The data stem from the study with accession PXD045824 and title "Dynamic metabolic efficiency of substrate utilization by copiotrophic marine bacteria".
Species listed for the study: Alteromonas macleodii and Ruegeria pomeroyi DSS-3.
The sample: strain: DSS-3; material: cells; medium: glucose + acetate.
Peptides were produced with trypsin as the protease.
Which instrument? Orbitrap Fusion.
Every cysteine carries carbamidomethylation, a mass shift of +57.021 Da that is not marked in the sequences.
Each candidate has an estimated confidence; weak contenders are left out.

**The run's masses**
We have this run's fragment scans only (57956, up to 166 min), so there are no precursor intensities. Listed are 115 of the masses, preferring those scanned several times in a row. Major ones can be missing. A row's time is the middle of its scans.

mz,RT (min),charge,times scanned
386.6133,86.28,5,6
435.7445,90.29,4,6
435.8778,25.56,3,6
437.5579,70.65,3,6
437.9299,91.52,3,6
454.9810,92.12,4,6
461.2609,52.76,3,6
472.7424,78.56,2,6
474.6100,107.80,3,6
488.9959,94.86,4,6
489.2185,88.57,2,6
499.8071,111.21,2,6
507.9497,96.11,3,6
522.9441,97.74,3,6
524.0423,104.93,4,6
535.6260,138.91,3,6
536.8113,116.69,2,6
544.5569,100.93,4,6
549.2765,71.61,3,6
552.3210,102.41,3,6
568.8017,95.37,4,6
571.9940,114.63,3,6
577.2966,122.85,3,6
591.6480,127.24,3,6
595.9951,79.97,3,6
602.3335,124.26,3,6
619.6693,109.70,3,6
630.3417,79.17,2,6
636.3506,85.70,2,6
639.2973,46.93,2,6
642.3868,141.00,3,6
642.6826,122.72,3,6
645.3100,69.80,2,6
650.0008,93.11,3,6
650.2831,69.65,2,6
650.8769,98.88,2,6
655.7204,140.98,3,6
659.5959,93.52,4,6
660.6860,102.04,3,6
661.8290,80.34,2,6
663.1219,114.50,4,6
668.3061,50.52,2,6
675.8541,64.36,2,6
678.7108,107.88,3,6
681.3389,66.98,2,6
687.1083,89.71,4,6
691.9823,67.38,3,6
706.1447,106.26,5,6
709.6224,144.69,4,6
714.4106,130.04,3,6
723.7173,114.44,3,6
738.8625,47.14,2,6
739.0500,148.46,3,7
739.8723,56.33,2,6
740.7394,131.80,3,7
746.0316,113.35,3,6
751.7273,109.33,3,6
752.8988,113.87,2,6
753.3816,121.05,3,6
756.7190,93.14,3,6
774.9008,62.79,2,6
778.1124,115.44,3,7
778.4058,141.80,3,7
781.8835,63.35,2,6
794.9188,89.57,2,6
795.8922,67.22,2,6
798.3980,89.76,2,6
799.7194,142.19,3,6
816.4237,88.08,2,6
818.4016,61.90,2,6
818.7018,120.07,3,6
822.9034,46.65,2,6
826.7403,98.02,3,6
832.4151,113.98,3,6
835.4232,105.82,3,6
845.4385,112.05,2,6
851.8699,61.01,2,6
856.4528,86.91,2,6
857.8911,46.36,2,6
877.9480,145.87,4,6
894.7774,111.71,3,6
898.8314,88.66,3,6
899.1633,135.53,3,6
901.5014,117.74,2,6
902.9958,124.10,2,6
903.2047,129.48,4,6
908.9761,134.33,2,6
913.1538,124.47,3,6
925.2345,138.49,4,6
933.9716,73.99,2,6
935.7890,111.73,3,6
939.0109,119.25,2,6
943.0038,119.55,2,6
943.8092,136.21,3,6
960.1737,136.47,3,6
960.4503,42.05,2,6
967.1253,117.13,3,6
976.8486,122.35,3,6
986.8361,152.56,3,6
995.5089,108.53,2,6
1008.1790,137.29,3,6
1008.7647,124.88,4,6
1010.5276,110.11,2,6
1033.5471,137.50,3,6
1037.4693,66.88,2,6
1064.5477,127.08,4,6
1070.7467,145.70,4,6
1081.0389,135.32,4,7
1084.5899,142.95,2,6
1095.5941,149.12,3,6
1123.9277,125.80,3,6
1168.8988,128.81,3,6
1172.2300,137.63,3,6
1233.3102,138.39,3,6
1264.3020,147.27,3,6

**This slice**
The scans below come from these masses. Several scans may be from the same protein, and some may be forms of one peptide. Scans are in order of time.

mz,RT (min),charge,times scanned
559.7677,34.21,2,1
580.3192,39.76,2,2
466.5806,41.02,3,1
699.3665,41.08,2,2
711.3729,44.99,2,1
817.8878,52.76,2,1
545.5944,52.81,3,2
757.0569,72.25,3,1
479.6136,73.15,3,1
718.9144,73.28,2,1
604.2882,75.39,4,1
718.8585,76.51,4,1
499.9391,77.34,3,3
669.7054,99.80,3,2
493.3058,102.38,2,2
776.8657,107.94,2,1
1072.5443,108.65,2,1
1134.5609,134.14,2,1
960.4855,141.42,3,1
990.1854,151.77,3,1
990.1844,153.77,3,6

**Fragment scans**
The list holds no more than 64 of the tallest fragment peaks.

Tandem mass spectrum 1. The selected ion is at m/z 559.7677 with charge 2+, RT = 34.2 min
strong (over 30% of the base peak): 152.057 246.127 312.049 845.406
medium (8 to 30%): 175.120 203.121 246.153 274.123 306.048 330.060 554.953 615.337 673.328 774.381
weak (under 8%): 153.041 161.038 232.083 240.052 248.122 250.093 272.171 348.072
Fragment ions:
175.120	y1
272.171	y2
673.328	y6
774.381	y7
845.406	y8
274.123	b2
246.127	a2
Best hit: CIATGESQPR, 0.99
Source protein: YlxR domain-containing protein (SPO0062, Q5LWL3)

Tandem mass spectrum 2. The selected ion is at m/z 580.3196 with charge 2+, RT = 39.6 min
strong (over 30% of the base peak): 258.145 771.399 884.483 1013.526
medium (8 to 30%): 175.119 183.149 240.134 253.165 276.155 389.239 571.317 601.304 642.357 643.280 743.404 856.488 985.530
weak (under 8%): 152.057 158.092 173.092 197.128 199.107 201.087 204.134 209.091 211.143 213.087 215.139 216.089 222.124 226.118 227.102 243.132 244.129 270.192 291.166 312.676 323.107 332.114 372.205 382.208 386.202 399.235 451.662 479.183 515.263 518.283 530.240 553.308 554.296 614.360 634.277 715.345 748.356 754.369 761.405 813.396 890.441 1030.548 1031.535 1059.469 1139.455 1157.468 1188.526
Fragment ions:
276.155	y2
389.239	y3
518.283	y4
761.405	y7
890.441	y8
270.192	b2
399.235	b3
571.317	b5
642.357	b6
771.399	b7
386.202	b7++
884.483	b8
1013.526	b9
258.145	y2-H2O
515.263	y9-NH3++
253.165	b2-NH3
382.208	b3-NH3
553.308	b5-H2O
554.296	b5-NH3
312.676	b6-H2O++
754.369	b7-NH3
614.360	a6
743.404	a7
856.488	a8
985.530	a9
173.092	AT internal
201.087	EA internal
215.139	EL-CO internal
226.118	ATA-H2O internal
243.132	EL internal
244.129	ATA internal
Best hit: LREATAELEK, 0.99
Source protein: Sec-independent protein translocase protein TatB (tatB, Q5LQ14)

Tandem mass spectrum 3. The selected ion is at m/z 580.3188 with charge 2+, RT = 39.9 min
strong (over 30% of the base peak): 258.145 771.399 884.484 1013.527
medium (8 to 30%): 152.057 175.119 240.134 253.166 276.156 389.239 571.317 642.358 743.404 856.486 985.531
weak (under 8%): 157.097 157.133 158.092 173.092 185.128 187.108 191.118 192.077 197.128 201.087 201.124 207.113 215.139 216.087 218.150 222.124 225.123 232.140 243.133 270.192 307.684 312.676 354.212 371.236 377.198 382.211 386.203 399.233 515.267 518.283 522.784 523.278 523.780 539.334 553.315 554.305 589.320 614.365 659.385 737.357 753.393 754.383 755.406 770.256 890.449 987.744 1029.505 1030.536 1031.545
The same precursor as scan 2 and at about the same time. The peaks in common include scan 2's b7, b7++, b8, b9, y2, y3, y4 and y8.
Fragment ions:
276.156	y2
389.239	y3
518.283	y4
589.320	y5
890.449	y8
523.780	y9++
270.192	b2
399.233	b3
571.317	b5
642.358	b6
771.399	b7
386.203	b7++
884.484	b8
1013.527	b9
258.145	y2-H2O
515.267	y9-NH3++
253.166	b2-NH3
382.211	b3-NH3
553.315	b5-H2O
312.676	b6-H2O++
753.393	b7-H2O
377.198	b7-H2O++
371.236	a3
614.365	a6
743.404	a7
856.486	a8
985.531	a9
173.092	AT internal
201.087	EA internal
215.139	EL-CO internal
225.123	EL-H2O internal
243.133	EL internal
Best hit: LREATAELEK, 0.99
Source protein: Sec-independent protein translocase protein TatB (tatB, Q5LQ14)

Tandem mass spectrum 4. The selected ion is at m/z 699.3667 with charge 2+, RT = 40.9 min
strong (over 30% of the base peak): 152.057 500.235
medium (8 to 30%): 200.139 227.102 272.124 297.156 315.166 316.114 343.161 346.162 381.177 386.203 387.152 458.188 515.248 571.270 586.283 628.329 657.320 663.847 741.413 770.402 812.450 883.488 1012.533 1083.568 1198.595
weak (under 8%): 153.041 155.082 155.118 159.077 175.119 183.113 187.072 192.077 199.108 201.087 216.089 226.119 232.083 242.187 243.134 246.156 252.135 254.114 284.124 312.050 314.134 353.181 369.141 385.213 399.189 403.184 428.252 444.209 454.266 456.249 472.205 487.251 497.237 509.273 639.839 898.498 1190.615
Fragment ions:
346.162	y3
403.184	y4
500.235	y5
628.329	y6
741.413	y7
812.450	y8
883.488	y9
1012.533	y10
1083.568	y11
1198.595	y12
663.847	y13++
200.139	b2
315.166	b3
386.203	b4
515.248	b5
586.283	b6
657.320	b7
770.402	b8
898.498	b9
639.839	b13++
183.113	b2-NH3
297.156	b3-H2O
497.237	b5-H2O
487.251	a5
155.082	PG internal
159.077	DA-CO internal
187.072	DA internal
199.108	PE-CO internal
201.087	AE internal
227.102	PE internal
242.187	LK internal
252.135	PGP internal
254.114	AEA-H2O internal
272.124	AEA internal
284.124	GPE internal
316.114	DAE internal
343.161	AEAA internal
381.177	PGPE internal
387.152	DAEA internal
444.209	KDAE internal
Best hit: AKDAEAALKPGPET, 0.99
Source protein: Sec-independent protein translocase protein TatB (tatB, Q5LQ14)

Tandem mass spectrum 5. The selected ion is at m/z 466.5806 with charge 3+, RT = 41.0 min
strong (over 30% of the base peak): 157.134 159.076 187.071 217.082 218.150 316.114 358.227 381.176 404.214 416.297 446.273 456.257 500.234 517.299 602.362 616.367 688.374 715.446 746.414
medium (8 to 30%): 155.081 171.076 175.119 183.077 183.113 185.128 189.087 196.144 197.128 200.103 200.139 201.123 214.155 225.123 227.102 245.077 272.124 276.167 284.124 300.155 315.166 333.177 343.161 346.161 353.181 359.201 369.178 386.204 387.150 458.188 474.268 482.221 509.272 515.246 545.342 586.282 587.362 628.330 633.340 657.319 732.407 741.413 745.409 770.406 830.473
Same neutral mass as scan 4, in a different charge state and at about the same time. Recurring here: that scan's b5, b6, b7, b8, y3, y5, y6 and y7.
Fragment ions:
346.161	y3
500.234	y5
628.330	y6
741.413	y7
200.139	b2
315.166	b3
386.204	b4
515.246	b5
586.282	b6
657.319	b7
770.406	b8
482.221	y5-H2O
183.113	b2-NH3
369.178	b4-NH3
Best hit: AKDAEAALKPGPET, 0.99
Source protein: Sec-independent protein translocase protein TatB (tatB, Q5LQ14)
Probably co-isolated: TDLGELRK [z=2] - b2 217.082, y3 416.297, y4 545.342, y5 602.362, y6 715.446, y7 830.473

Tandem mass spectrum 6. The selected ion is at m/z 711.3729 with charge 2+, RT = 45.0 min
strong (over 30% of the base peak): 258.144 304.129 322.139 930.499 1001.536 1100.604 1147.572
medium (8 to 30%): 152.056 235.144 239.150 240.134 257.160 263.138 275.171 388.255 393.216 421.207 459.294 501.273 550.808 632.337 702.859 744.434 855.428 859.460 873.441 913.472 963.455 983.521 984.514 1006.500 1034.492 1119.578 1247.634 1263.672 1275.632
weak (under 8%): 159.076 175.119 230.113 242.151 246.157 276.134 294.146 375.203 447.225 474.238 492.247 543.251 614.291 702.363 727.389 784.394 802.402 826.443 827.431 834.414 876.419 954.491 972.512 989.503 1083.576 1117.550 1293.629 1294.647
Fragment ions:
275.171	y2
388.255	y3
459.294	y4
744.434	y6
859.460	y7
930.499	y8
1001.536	y9
501.273	y9++
1100.604	y10
550.808	y10++
1263.672	y11
632.337	y11++
159.076	b2
322.139	b3
421.207	b4
492.247	b5
834.414	b8
963.455	b9
1034.492	b10
1147.572	b11
1275.632	b12
257.160	y2-H2O
258.144	y2-NH3
913.472	y8-NH3
983.521	y9-H2O
984.514	y9-NH3
1083.576	y10-NH3
304.129	b3-H2O
474.238	b5-H2O
294.146	a3
1006.500	a10
1119.578	a11
1247.634	a12
702.363	precursor-H2O++
702.859	precursor-NH3++
235.144	YV-CO internal
242.151	LQ internal
263.138	YV internal
Best hit: GTYVAADREALQK, 0.99
Source protein: YlxR domain-containing protein (SPO0062, Q5LWL3)

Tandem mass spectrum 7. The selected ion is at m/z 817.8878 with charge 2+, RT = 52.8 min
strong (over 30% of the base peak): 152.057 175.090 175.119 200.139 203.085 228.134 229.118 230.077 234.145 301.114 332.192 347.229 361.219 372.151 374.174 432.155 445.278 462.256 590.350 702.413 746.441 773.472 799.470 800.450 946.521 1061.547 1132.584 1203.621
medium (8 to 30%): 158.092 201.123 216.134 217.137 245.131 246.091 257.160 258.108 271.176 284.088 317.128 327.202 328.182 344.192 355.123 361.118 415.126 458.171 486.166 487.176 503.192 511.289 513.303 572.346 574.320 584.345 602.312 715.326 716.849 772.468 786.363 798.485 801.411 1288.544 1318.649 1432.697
Fragment ions:
234.145	y2
347.229	y3
462.256	y4
590.350	y5
746.441	y7
946.521	y9
1061.547	y10
1132.584	y11
1203.621	y12
602.312	y12++
1318.649	y13
1432.697	y14
716.849	y14++
203.085	b2
317.128	b3
432.155	b4
503.192	b5
1288.544	b13
216.134	y2-H2O
799.470	y8-H2O
800.450	y8-NH3
415.126	b4-NH3
486.166	b5-NH3
175.090	a2
201.123	IS internal
228.134	AGV internal
229.118	DI internal
230.077	ND internal
246.091	MN internal
258.108	DAA internal
301.114	NDA internal
361.118	MND internal
372.151	NDAA internal
Best hit: AMNDAADEAGVKDISK, 0.99
Source protein: Sec-independent protein translocase protein TatB (tatB, Q5LQ14)

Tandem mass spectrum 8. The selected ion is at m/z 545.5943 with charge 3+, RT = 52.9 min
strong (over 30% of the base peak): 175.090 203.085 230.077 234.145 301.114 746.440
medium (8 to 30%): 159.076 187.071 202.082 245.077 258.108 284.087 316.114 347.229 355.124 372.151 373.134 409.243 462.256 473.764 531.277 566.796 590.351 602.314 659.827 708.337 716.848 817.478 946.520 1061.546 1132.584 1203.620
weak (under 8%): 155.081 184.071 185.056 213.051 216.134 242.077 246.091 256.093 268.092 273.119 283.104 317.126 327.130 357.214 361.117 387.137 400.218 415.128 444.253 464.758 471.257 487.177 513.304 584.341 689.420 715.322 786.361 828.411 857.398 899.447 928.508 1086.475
Same neutral mass as scan 7, at another charge and at about the same time. Recurring here: that scan's y5, y7, y9, y10, y11, y12, y12++ and y14++.
Fragment ions:
234.145	y2
347.229	y3
462.256	y4
590.351	y5
689.420	y6
746.440	y7
817.478	y8
409.243	y8++
946.520	y9
473.764	y9++
1061.546	y10
531.277	y10++
1132.584	y11
566.796	y11++
1203.620	y12
602.314	y12++
659.827	y13++
716.848	y14++
203.085	b2
317.126	b3
216.134	y2-H2O
928.508	y9-H2O
464.758	y9-H2O++
708.337	y14-NH3++
415.128	b4-NH3
175.090	a2
159.076	DA-CO internal
187.071	DA internal
202.082	ND-CO internal
230.077	ND internal
245.077	DE internal
246.091	MN internal
258.108	DAA internal
301.114	NDA internal
316.114	ADE internal
357.214	KDI internal
361.117	MND internal
372.151	NDAA internal
373.134	DAAD internal
400.218	GVKD internal
Best hit: AMNDAADEAGVKDISK, 0.99
Source protein: Sec-independent protein translocase protein TatB (tatB, Q5LQ14)

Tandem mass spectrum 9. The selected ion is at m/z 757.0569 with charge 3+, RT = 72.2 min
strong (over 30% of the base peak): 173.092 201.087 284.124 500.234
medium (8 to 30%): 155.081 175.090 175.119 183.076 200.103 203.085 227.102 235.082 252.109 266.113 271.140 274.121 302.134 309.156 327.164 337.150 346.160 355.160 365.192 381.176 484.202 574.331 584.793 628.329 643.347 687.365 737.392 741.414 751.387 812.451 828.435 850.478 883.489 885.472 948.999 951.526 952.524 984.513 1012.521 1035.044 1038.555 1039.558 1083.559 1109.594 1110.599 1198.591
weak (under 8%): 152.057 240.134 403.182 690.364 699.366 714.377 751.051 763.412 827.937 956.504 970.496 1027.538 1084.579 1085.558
Relative to scan 5, this peptide measures about 871.43 Da heavier. The peaks in common include that scan's y3, y5, y6 and y7.
Fragment ions:
346.160	y3
403.182	y4
500.234	y5
628.329	y6
741.414	y7
812.451	y8
883.489	y9
1012.521	y10
1083.559	y11
1198.591	y12
699.366	y14++
763.412	y15++
827.937	y16++
948.999	y18++
984.513	y19++
1035.044	y20++
201.087	b2
302.134	b3
885.472	b17++
690.364	y14-H2O++
183.076	b2-H2O
284.124	b3-H2O
355.160	b4-H2O
484.202	b5-H2O
584.793	b11-H2O++
173.092	a2
751.051	precursor-H2O+++
751.387	precursor-NH3+++
155.081	PG internal
227.102	PE internal
381.176	PGPE internal
828.435	y16++ isotope
Best hit: EATAELEKAKDAEAALKPGPET, 0.99
Source protein: Sec-independent protein translocase protein TatB (tatB, Q5LQ14)

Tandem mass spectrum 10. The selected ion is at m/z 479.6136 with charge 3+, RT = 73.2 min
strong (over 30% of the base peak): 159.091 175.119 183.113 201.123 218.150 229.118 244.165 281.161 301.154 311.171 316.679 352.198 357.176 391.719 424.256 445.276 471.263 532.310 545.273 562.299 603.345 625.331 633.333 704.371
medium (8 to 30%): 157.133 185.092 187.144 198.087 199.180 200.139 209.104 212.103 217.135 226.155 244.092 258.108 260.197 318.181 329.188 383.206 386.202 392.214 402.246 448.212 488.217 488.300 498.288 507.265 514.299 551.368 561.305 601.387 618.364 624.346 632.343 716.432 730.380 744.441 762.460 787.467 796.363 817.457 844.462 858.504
Fragment ions:
218.150	y2
445.276	y5
532.310	y6
603.345	y7
716.432	y8
787.467	y9
858.504	y10
498.288	y11++
200.139	y2-H2O
201.123	y2-NH3
514.299	y6-H2O
212.103	b2-H2O
311.171	b3-H2O
424.256	b4-H2O
562.299	b5-NH3
281.161	b5-H2O++
633.333	b6-NH3
316.679	b6-H2O++
704.371	b7-NH3
352.198	b7-H2O++
817.457	b8-NH3
209.104	HA internal
Best hit: QTVIHAALASGGLAK, 0.99
Source protein: YlxR domain-containing protein (SPO0062, Q5LWL3)

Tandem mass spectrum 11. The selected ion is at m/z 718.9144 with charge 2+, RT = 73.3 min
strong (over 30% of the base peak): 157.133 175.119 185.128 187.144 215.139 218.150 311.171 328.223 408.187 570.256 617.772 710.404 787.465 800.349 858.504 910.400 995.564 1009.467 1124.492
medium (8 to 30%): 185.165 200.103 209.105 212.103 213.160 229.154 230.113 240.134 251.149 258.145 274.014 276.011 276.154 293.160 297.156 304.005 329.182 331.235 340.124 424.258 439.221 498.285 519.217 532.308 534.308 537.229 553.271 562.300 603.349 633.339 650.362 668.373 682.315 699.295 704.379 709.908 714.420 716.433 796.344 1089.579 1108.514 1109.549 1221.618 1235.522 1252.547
The same neutral mass as scan 10, in a different charge state and at about the same time. The peaks in common include that scan's y2, y6, y7, y8, y9, y10 and y11++.
Fragment ions:
218.150	y2
331.235	y3
532.308	y6
603.349	y7
716.433	y8
787.465	y9
858.504	y10
995.564	y11
498.285	y11++
230.113	b2
329.182	b3
650.362	b6
212.103	b2-H2O
311.171	b3-H2O
424.258	b4-H2O
562.300	b5-NH3
633.339	b6-NH3
704.379	b7-NH3
1089.579	b12-NH3
709.908	precursor-H2O++
710.404	precursor-NH3++
Best hit: QTVIHAALASGGLAK, 0.99
Source protein: YlxR domain-containing protein (SPO0062, Q5LWL3)
Probably co-isolated: TLLVVNNEYTNR [z=2] - y1 175.119, b2 215.139, b3 328.223, y4 553.271, y5 682.315, y7 910.400, y8 1009.467, y10 1221.618

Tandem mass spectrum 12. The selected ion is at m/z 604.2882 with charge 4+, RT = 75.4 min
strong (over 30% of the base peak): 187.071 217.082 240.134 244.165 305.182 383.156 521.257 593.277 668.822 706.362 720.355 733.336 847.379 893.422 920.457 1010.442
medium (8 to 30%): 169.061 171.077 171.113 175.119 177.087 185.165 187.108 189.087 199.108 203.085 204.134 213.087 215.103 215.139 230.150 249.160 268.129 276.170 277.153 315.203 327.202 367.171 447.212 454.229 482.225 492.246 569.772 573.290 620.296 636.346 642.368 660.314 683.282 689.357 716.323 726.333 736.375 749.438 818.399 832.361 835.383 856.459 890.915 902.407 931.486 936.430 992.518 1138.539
Fragment ions:
204.134	y2
305.182	y3
521.257	y5
733.336	y7
367.171	y7++
847.379	y8
1010.442	y9
1138.539	y10
569.772	y10++
620.296	y11++
668.822	y12++
726.333	y13++
890.915	y16++
187.108	y2-NH3
660.314	y12-NH3++
327.202	PTK internal
492.246	TDFK internal
Best hit: AATDFKTDLDPTKYNPDSETGK, 0.99
Source protein: Sec-independent protein translocase protein TatB (tatB, Q5LQ14)
Probably co-isolated: EGVDVIM[Oxidation]MAPK [z=2] - b2 187.071, y2 244.165, y3 315.203, y5 593.277, y6 706.362, y8 920.457

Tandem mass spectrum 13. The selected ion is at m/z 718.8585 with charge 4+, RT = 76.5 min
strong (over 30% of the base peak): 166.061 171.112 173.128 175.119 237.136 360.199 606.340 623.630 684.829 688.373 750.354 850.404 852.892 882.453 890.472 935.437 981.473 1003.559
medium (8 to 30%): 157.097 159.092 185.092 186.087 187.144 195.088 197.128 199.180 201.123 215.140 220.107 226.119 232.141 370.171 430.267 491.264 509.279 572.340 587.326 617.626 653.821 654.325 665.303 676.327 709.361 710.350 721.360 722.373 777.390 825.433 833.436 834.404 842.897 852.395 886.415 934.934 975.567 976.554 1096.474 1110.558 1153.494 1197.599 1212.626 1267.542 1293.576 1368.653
Fragment ions: no ion series assigned
Best hit: no reliable match
A peptide near this m/z would explain some peaks: LITHGPDVGLPSGQMGNSEVGHTNIGAGR [z=4] - y1 175.119, y2 232.141, y4 360.199, y6 587.326, y7 688.373, y8 825.433, y9 882.453, b9 890.472, b10 1003.559, y11 1110.558, y12 1197.599, y14 1368.653

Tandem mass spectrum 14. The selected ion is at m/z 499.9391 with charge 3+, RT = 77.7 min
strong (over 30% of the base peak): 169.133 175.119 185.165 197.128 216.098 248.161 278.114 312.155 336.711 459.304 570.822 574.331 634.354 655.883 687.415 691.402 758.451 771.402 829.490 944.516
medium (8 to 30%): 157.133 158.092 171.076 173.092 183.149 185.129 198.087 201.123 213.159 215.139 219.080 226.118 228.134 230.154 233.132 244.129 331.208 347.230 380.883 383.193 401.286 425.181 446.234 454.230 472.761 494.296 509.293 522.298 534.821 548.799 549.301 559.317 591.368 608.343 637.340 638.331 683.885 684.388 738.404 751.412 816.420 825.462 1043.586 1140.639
Fragment ions:
459.304	y4
230.154	y4++
574.331	y5
687.415	y6
758.451	y7
829.490	y8
944.516	y9
472.761	y9++
1043.586	y10
522.298	y10++
1140.639	y11
570.822	y11++
244.129	b3
226.118	b3-H2O
312.155	PVD internal
383.193	PVDA internal
454.230	PVDAA internal
Best hit: AATNPVDAALDGVRK, 0.99
Source protein: Sec-independent protein translocase protein TatB (tatB, Q5LQ14)

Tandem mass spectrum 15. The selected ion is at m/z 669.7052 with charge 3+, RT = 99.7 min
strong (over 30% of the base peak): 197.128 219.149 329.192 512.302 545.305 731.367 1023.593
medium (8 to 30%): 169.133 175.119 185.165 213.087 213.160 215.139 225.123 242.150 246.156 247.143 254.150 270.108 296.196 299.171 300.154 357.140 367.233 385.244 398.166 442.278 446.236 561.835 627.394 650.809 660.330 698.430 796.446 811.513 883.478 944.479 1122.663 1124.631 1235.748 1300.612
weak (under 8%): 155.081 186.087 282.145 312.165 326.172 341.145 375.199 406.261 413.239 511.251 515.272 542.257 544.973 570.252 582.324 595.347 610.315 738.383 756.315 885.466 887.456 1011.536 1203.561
Fragment ions:
175.119	y1
329.192	y3
442.278	y4
627.394	y6
698.430	y7
811.513	y8
406.261	y8++
1023.593	y10
512.302	y10++
1122.663	y11
561.835	y11++
1235.748	y12
247.143	b2
375.199	b4
312.165	y3-NH3
219.149	a2
242.150	IAG internal
270.108	GPD internal
299.171	GQL internal
326.172	PDI internal
341.145	AGPD internal
398.166	PDGQ internal
511.251	PDGQL internal
582.324	PDIAGK internal
610.315	PDGQLV internal
Best hit: FVAGPDGQLVPDIAGKLPGR, 0.99
Source protein: YlxR domain-containing protein (SPO0062, Q5LWL3)
Probably co-isolated: ELGIPVVPGSDGGVADVAEAR [z=3] - y2 246.156, b3 300.154, b4 413.239, y4 446.236, y5 545.305, y6 660.330, y7 731.367, y9 887.456, y10 944.479, y13 1203.561, y14 1300.612

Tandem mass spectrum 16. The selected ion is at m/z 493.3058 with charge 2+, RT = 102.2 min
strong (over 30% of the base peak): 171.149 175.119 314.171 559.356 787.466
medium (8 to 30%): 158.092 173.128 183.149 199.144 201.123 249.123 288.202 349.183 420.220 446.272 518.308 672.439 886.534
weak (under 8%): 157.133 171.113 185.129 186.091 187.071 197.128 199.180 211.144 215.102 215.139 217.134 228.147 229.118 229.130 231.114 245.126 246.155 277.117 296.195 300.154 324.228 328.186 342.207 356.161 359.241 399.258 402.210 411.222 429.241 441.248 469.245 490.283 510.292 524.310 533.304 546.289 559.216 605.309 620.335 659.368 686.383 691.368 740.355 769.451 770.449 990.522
Fragment ions:
175.119	y1
246.155	y2
359.241	y3
446.272	y4
559.356	y5
672.439	y6
787.466	y7
886.534	y8
199.144	b2
314.171	b3
158.092	y1-NH3
228.147	y2-H2O
229.130	y2-NH3
429.241	y4-NH3
769.451	y7-H2O
171.149	a2
157.133	LA-CO internal
173.128	LS-CO internal
185.129	LA internal
201.123	LS internal
215.102	VD internal
229.118	DL internal
328.186	VDL internal
Best hit: VVDLLSLAR, 0.99
Source protein: YlxR domain-containing protein (SPO0062, Q5LWL3)

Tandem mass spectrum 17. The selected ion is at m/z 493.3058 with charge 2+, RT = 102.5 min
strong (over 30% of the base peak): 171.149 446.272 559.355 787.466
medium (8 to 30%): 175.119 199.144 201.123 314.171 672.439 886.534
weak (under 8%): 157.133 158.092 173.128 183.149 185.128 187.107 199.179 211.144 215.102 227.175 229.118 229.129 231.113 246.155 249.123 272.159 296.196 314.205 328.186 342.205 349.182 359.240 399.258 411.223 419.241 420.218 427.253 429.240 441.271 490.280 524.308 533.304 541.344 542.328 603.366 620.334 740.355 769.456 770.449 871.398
Same precursor as scan 16 and at about the same time. The peaks in common include scan 16's y1, y2, y3, y4, y5, y6, y7 and y8.
Fragment ions:
175.119	y1
246.155	y2
359.240	y3
446.272	y4
559.355	y5
672.439	y6
787.466	y7
886.534	y8
199.144	b2
314.171	b3
427.253	b4
158.092	y1-NH3
229.129	y2-NH3
429.240	y4-NH3
541.344	y5-H2O
542.328	y5-NH3
769.456	y7-H2O
171.149	a2
399.258	a4
157.133	LA-CO internal
173.128	LS-CO internal
185.128	LA internal
187.107	VD-CO internal
199.179	LL-CO internal
201.123	LS internal
215.102	VD internal
227.175	LL internal
229.118	DL internal
272.159	SLA internal
296.196	LLS-H2O internal
314.205	LLS internal
328.186	VDL internal
441.271	VDLL internal
Best hit: VVDLLSLAR, 0.99
Source protein: YlxR domain-containing protein (SPO0062, Q5LWL3)
Probably co-isolated: RIEPEDMIALMR [z=3] - y3 419.241, y4 490.280, y5 603.366, b6 740.355, b7 871.398

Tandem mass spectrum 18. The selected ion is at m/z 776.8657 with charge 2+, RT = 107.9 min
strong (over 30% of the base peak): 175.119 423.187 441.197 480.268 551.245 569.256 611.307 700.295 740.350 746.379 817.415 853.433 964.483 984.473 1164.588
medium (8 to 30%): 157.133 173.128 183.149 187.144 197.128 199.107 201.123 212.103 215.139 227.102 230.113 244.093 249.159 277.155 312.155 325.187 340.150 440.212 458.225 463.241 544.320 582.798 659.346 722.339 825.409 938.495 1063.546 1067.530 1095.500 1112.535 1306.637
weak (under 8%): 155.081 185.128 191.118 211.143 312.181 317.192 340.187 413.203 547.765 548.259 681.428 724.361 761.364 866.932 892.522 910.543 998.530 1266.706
Fragment ions: no ion series assigned
Best hit: no peptide assigned

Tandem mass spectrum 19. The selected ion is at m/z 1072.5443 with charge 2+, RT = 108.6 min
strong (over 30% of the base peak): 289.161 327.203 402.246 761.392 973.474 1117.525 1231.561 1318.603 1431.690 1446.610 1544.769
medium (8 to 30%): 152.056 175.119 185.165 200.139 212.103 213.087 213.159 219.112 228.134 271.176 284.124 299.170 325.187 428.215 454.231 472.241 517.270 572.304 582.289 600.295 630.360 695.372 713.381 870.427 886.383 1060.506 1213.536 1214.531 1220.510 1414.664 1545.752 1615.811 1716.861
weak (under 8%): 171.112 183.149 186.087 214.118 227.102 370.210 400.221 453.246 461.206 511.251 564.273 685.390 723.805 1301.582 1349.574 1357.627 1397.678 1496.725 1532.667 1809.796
Fragment ions:
175.119	y1
402.246	y4
517.270	y5
630.360	y6
761.392	y7
973.474	y9
1060.506	y10
1117.525	y11
1231.561	y12
1318.603	y13
1431.690	y14
1544.769	y15
1615.811	y16
1716.861	y17
186.087	b3
299.170	b4
428.215	b5
600.295	b7
713.381	b8
1214.531	y12-NH3
1301.582	y13-NH3
1414.664	y14-NH3
511.251	b6-H2O
582.289	b7-H2O
695.372	b8-H2O
1496.725	b16-H2O
271.176	a4
400.221	a5
572.304	a7
685.390	a8
171.112	GL internal
213.087	PD internal
228.134	GAV internal
Best hit: GAGLETAILSNGSPDMLDGAVR, 0.90
Source protein: (S)-2-haloacid dehalogenase (dehII, Q5LKE4)

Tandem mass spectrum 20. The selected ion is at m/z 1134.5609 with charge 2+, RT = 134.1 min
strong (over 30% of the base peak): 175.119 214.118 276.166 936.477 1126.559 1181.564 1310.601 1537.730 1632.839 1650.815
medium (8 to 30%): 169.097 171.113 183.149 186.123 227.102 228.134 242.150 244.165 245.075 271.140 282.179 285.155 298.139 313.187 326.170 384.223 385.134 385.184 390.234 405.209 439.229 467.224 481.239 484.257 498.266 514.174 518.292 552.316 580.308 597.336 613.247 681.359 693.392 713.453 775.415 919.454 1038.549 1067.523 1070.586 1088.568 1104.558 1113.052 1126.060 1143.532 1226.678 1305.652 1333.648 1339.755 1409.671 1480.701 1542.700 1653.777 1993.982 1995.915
Fragment ions: no ion series assigned
Best hit: unassigned

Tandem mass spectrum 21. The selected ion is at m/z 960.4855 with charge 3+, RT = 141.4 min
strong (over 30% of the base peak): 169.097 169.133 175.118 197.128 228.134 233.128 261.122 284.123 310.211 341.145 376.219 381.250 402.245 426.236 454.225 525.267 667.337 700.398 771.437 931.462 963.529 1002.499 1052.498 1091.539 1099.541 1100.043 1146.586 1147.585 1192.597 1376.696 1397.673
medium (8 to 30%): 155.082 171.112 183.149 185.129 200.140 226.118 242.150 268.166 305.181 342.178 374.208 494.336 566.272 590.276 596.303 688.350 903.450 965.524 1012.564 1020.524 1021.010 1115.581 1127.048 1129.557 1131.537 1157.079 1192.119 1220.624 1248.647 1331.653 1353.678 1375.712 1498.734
Fragment ions: no ion series assigned
Best hit: none found

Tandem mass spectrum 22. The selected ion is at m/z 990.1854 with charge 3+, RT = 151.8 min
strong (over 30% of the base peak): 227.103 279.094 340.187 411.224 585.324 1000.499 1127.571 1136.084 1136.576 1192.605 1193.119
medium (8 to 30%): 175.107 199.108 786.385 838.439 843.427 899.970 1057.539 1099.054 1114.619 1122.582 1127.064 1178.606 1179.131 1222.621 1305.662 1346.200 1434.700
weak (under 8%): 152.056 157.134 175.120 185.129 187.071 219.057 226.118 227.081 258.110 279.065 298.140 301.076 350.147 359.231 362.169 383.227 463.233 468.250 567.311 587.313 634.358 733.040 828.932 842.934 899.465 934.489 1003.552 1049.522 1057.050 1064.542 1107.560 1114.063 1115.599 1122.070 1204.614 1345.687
Fragment ions:
175.107	y2
359.231	y4
585.324	y6
1122.582	y21++
258.110	b3
838.439	b8
468.250	b9++
1222.621	b11
1434.700	b13
786.385	b14++
842.934	b15++
899.465	b16++
1000.499	b18++
1057.050	b19++
1107.560	b20++
1136.084	b21++
1192.605	b22++
1305.662	b24++
567.311	y6-H2O
1204.614	b11-H2O
1099.054	b20-NH3++
1127.064	b21-H2O++
1127.571	b21-NH3++
340.187	IPE internal
350.147	PDH internal
411.224	PELA internal
463.233	PDHI internal
1136.576	b21++ isotope
Best hit: AGEPVDRLPWTPDHILSDLTGIPELAGV, 0.99
Source protein: (S)-2-haloacid dehalogenase (dehII, Q5LKE4)

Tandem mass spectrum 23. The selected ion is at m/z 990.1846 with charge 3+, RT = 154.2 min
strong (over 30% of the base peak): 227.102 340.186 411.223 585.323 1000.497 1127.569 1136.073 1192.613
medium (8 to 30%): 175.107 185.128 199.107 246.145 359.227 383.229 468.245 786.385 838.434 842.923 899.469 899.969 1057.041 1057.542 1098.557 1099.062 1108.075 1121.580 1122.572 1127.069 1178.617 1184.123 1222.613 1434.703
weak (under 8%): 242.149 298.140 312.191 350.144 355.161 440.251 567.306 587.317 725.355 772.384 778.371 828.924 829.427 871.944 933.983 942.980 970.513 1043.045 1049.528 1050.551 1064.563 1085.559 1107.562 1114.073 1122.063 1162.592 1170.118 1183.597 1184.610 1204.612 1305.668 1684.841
Same precursor as scan 22, but 2 min later. Shared peaks include that scan's b19++, b20++, b21++, b22++, b24++, y2, y4 and y6.
Fragment ions:
175.107	y2
246.145	y3
359.227	y4
585.323	y6
355.161	b4
725.355	b7
838.434	b8
468.245	b9++
1121.580	b10
1222.613	b11
1434.703	b13
786.385	b14++
1684.841	b15
842.923	b15++
899.469	b16++
942.980	b17++
1000.497	b18++
1057.041	b19++
1107.562	b20++
1136.073	b21++
1192.613	b22++
1305.668	b24++
567.306	y6-H2O
1204.612	b11-H2O
933.983	b17-H2O++
1098.557	b20-H2O++
1099.062	b20-NH3++
1127.069	b21-H2O++
1127.569	b21-NH3++
1183.597	b22-H2O++
185.128	LA internal
199.107	TP internal
227.102	EP internal
242.149	LAG internal
340.186	IPE internal
350.144	PDH internal
411.223	PELA internal
899.969	b16++ isotope
1057.542	b19++ isotope
Best hit: AGEPVDRLPWTPDHILSDLTGIPELAGV, 0.99
Source protein: (S)-2-haloacid dehalogenase (dehII, Q5LKE4)

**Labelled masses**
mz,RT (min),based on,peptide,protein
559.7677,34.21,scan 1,CIATGESQPR,YlxR domain-containing protein (Q5LWL3)
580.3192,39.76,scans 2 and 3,LREATAELEK,tatB
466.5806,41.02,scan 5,AKDAEAALKPGPET,tatB
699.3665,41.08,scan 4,AKDAEAALKPGPET,tatB
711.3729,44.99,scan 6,GTYVAADREALQK,YlxR domain-containing protein (Q5LWL3)
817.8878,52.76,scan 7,AMNDAADEAGVKDISK,tatB
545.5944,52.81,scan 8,AMNDAADEAGVKDISK,tatB
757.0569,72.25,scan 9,EATAELEKAKDAEAALKPGPET,tatB
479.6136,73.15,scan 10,QTVIHAALASGGLAK,YlxR domain-containing protein (Q5LWL3)
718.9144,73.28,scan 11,QTVIHAALASGGLAK,YlxR domain-containing protein (Q5LWL3)
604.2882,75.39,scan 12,AATDFKTDLDPTKYNPDSETGK,tatB
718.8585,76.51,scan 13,unknown,-
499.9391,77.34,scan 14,AATNPVDAALDGVRK,tatB
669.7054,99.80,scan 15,FVAGPDGQLVPDIAGKLPGR,YlxR domain-containing protein (Q5LWL3)
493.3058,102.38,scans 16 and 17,VVDLLSLAR,YlxR domain-containing protein (Q5LWL3)
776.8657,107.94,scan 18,unknown,-
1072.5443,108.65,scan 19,GAGLETAILSNGSPDMLDGAVR,dehII
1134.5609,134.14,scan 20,unknown,-
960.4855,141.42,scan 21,unknown,-
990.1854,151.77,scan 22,AGEPVDRLPWTPDHILSDLTGIPELAGV,dehII
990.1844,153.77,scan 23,AGEPVDRLPWTPDHILSDLTGIPELAGV,dehII

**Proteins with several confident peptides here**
- Scans 1, 6, 10, 11, 15, 16 and 17: 5 peptides of YlxR domain-containing protein (SPO0062, Q5LWL3). These scans cover residues 18-27, 33-65, 98-106 and 168-182 of its 207 residues.
- Scans 2, 3, 4, 5, 7, 8, 9, 12 and 14: 6 peptides of Sec-independent protein translocase protein TatB (tatB, Q5LQ14). These scans cover residues 49-64, 68-104 and 129-152 of its 152 residues.
- Scans 19, 22 and 23: 2 peptides of (S)-2-haloacid dehalogenase (dehII, Q5LKE4). These scans cover residues 113-134 and 201-228 of its 228 residues.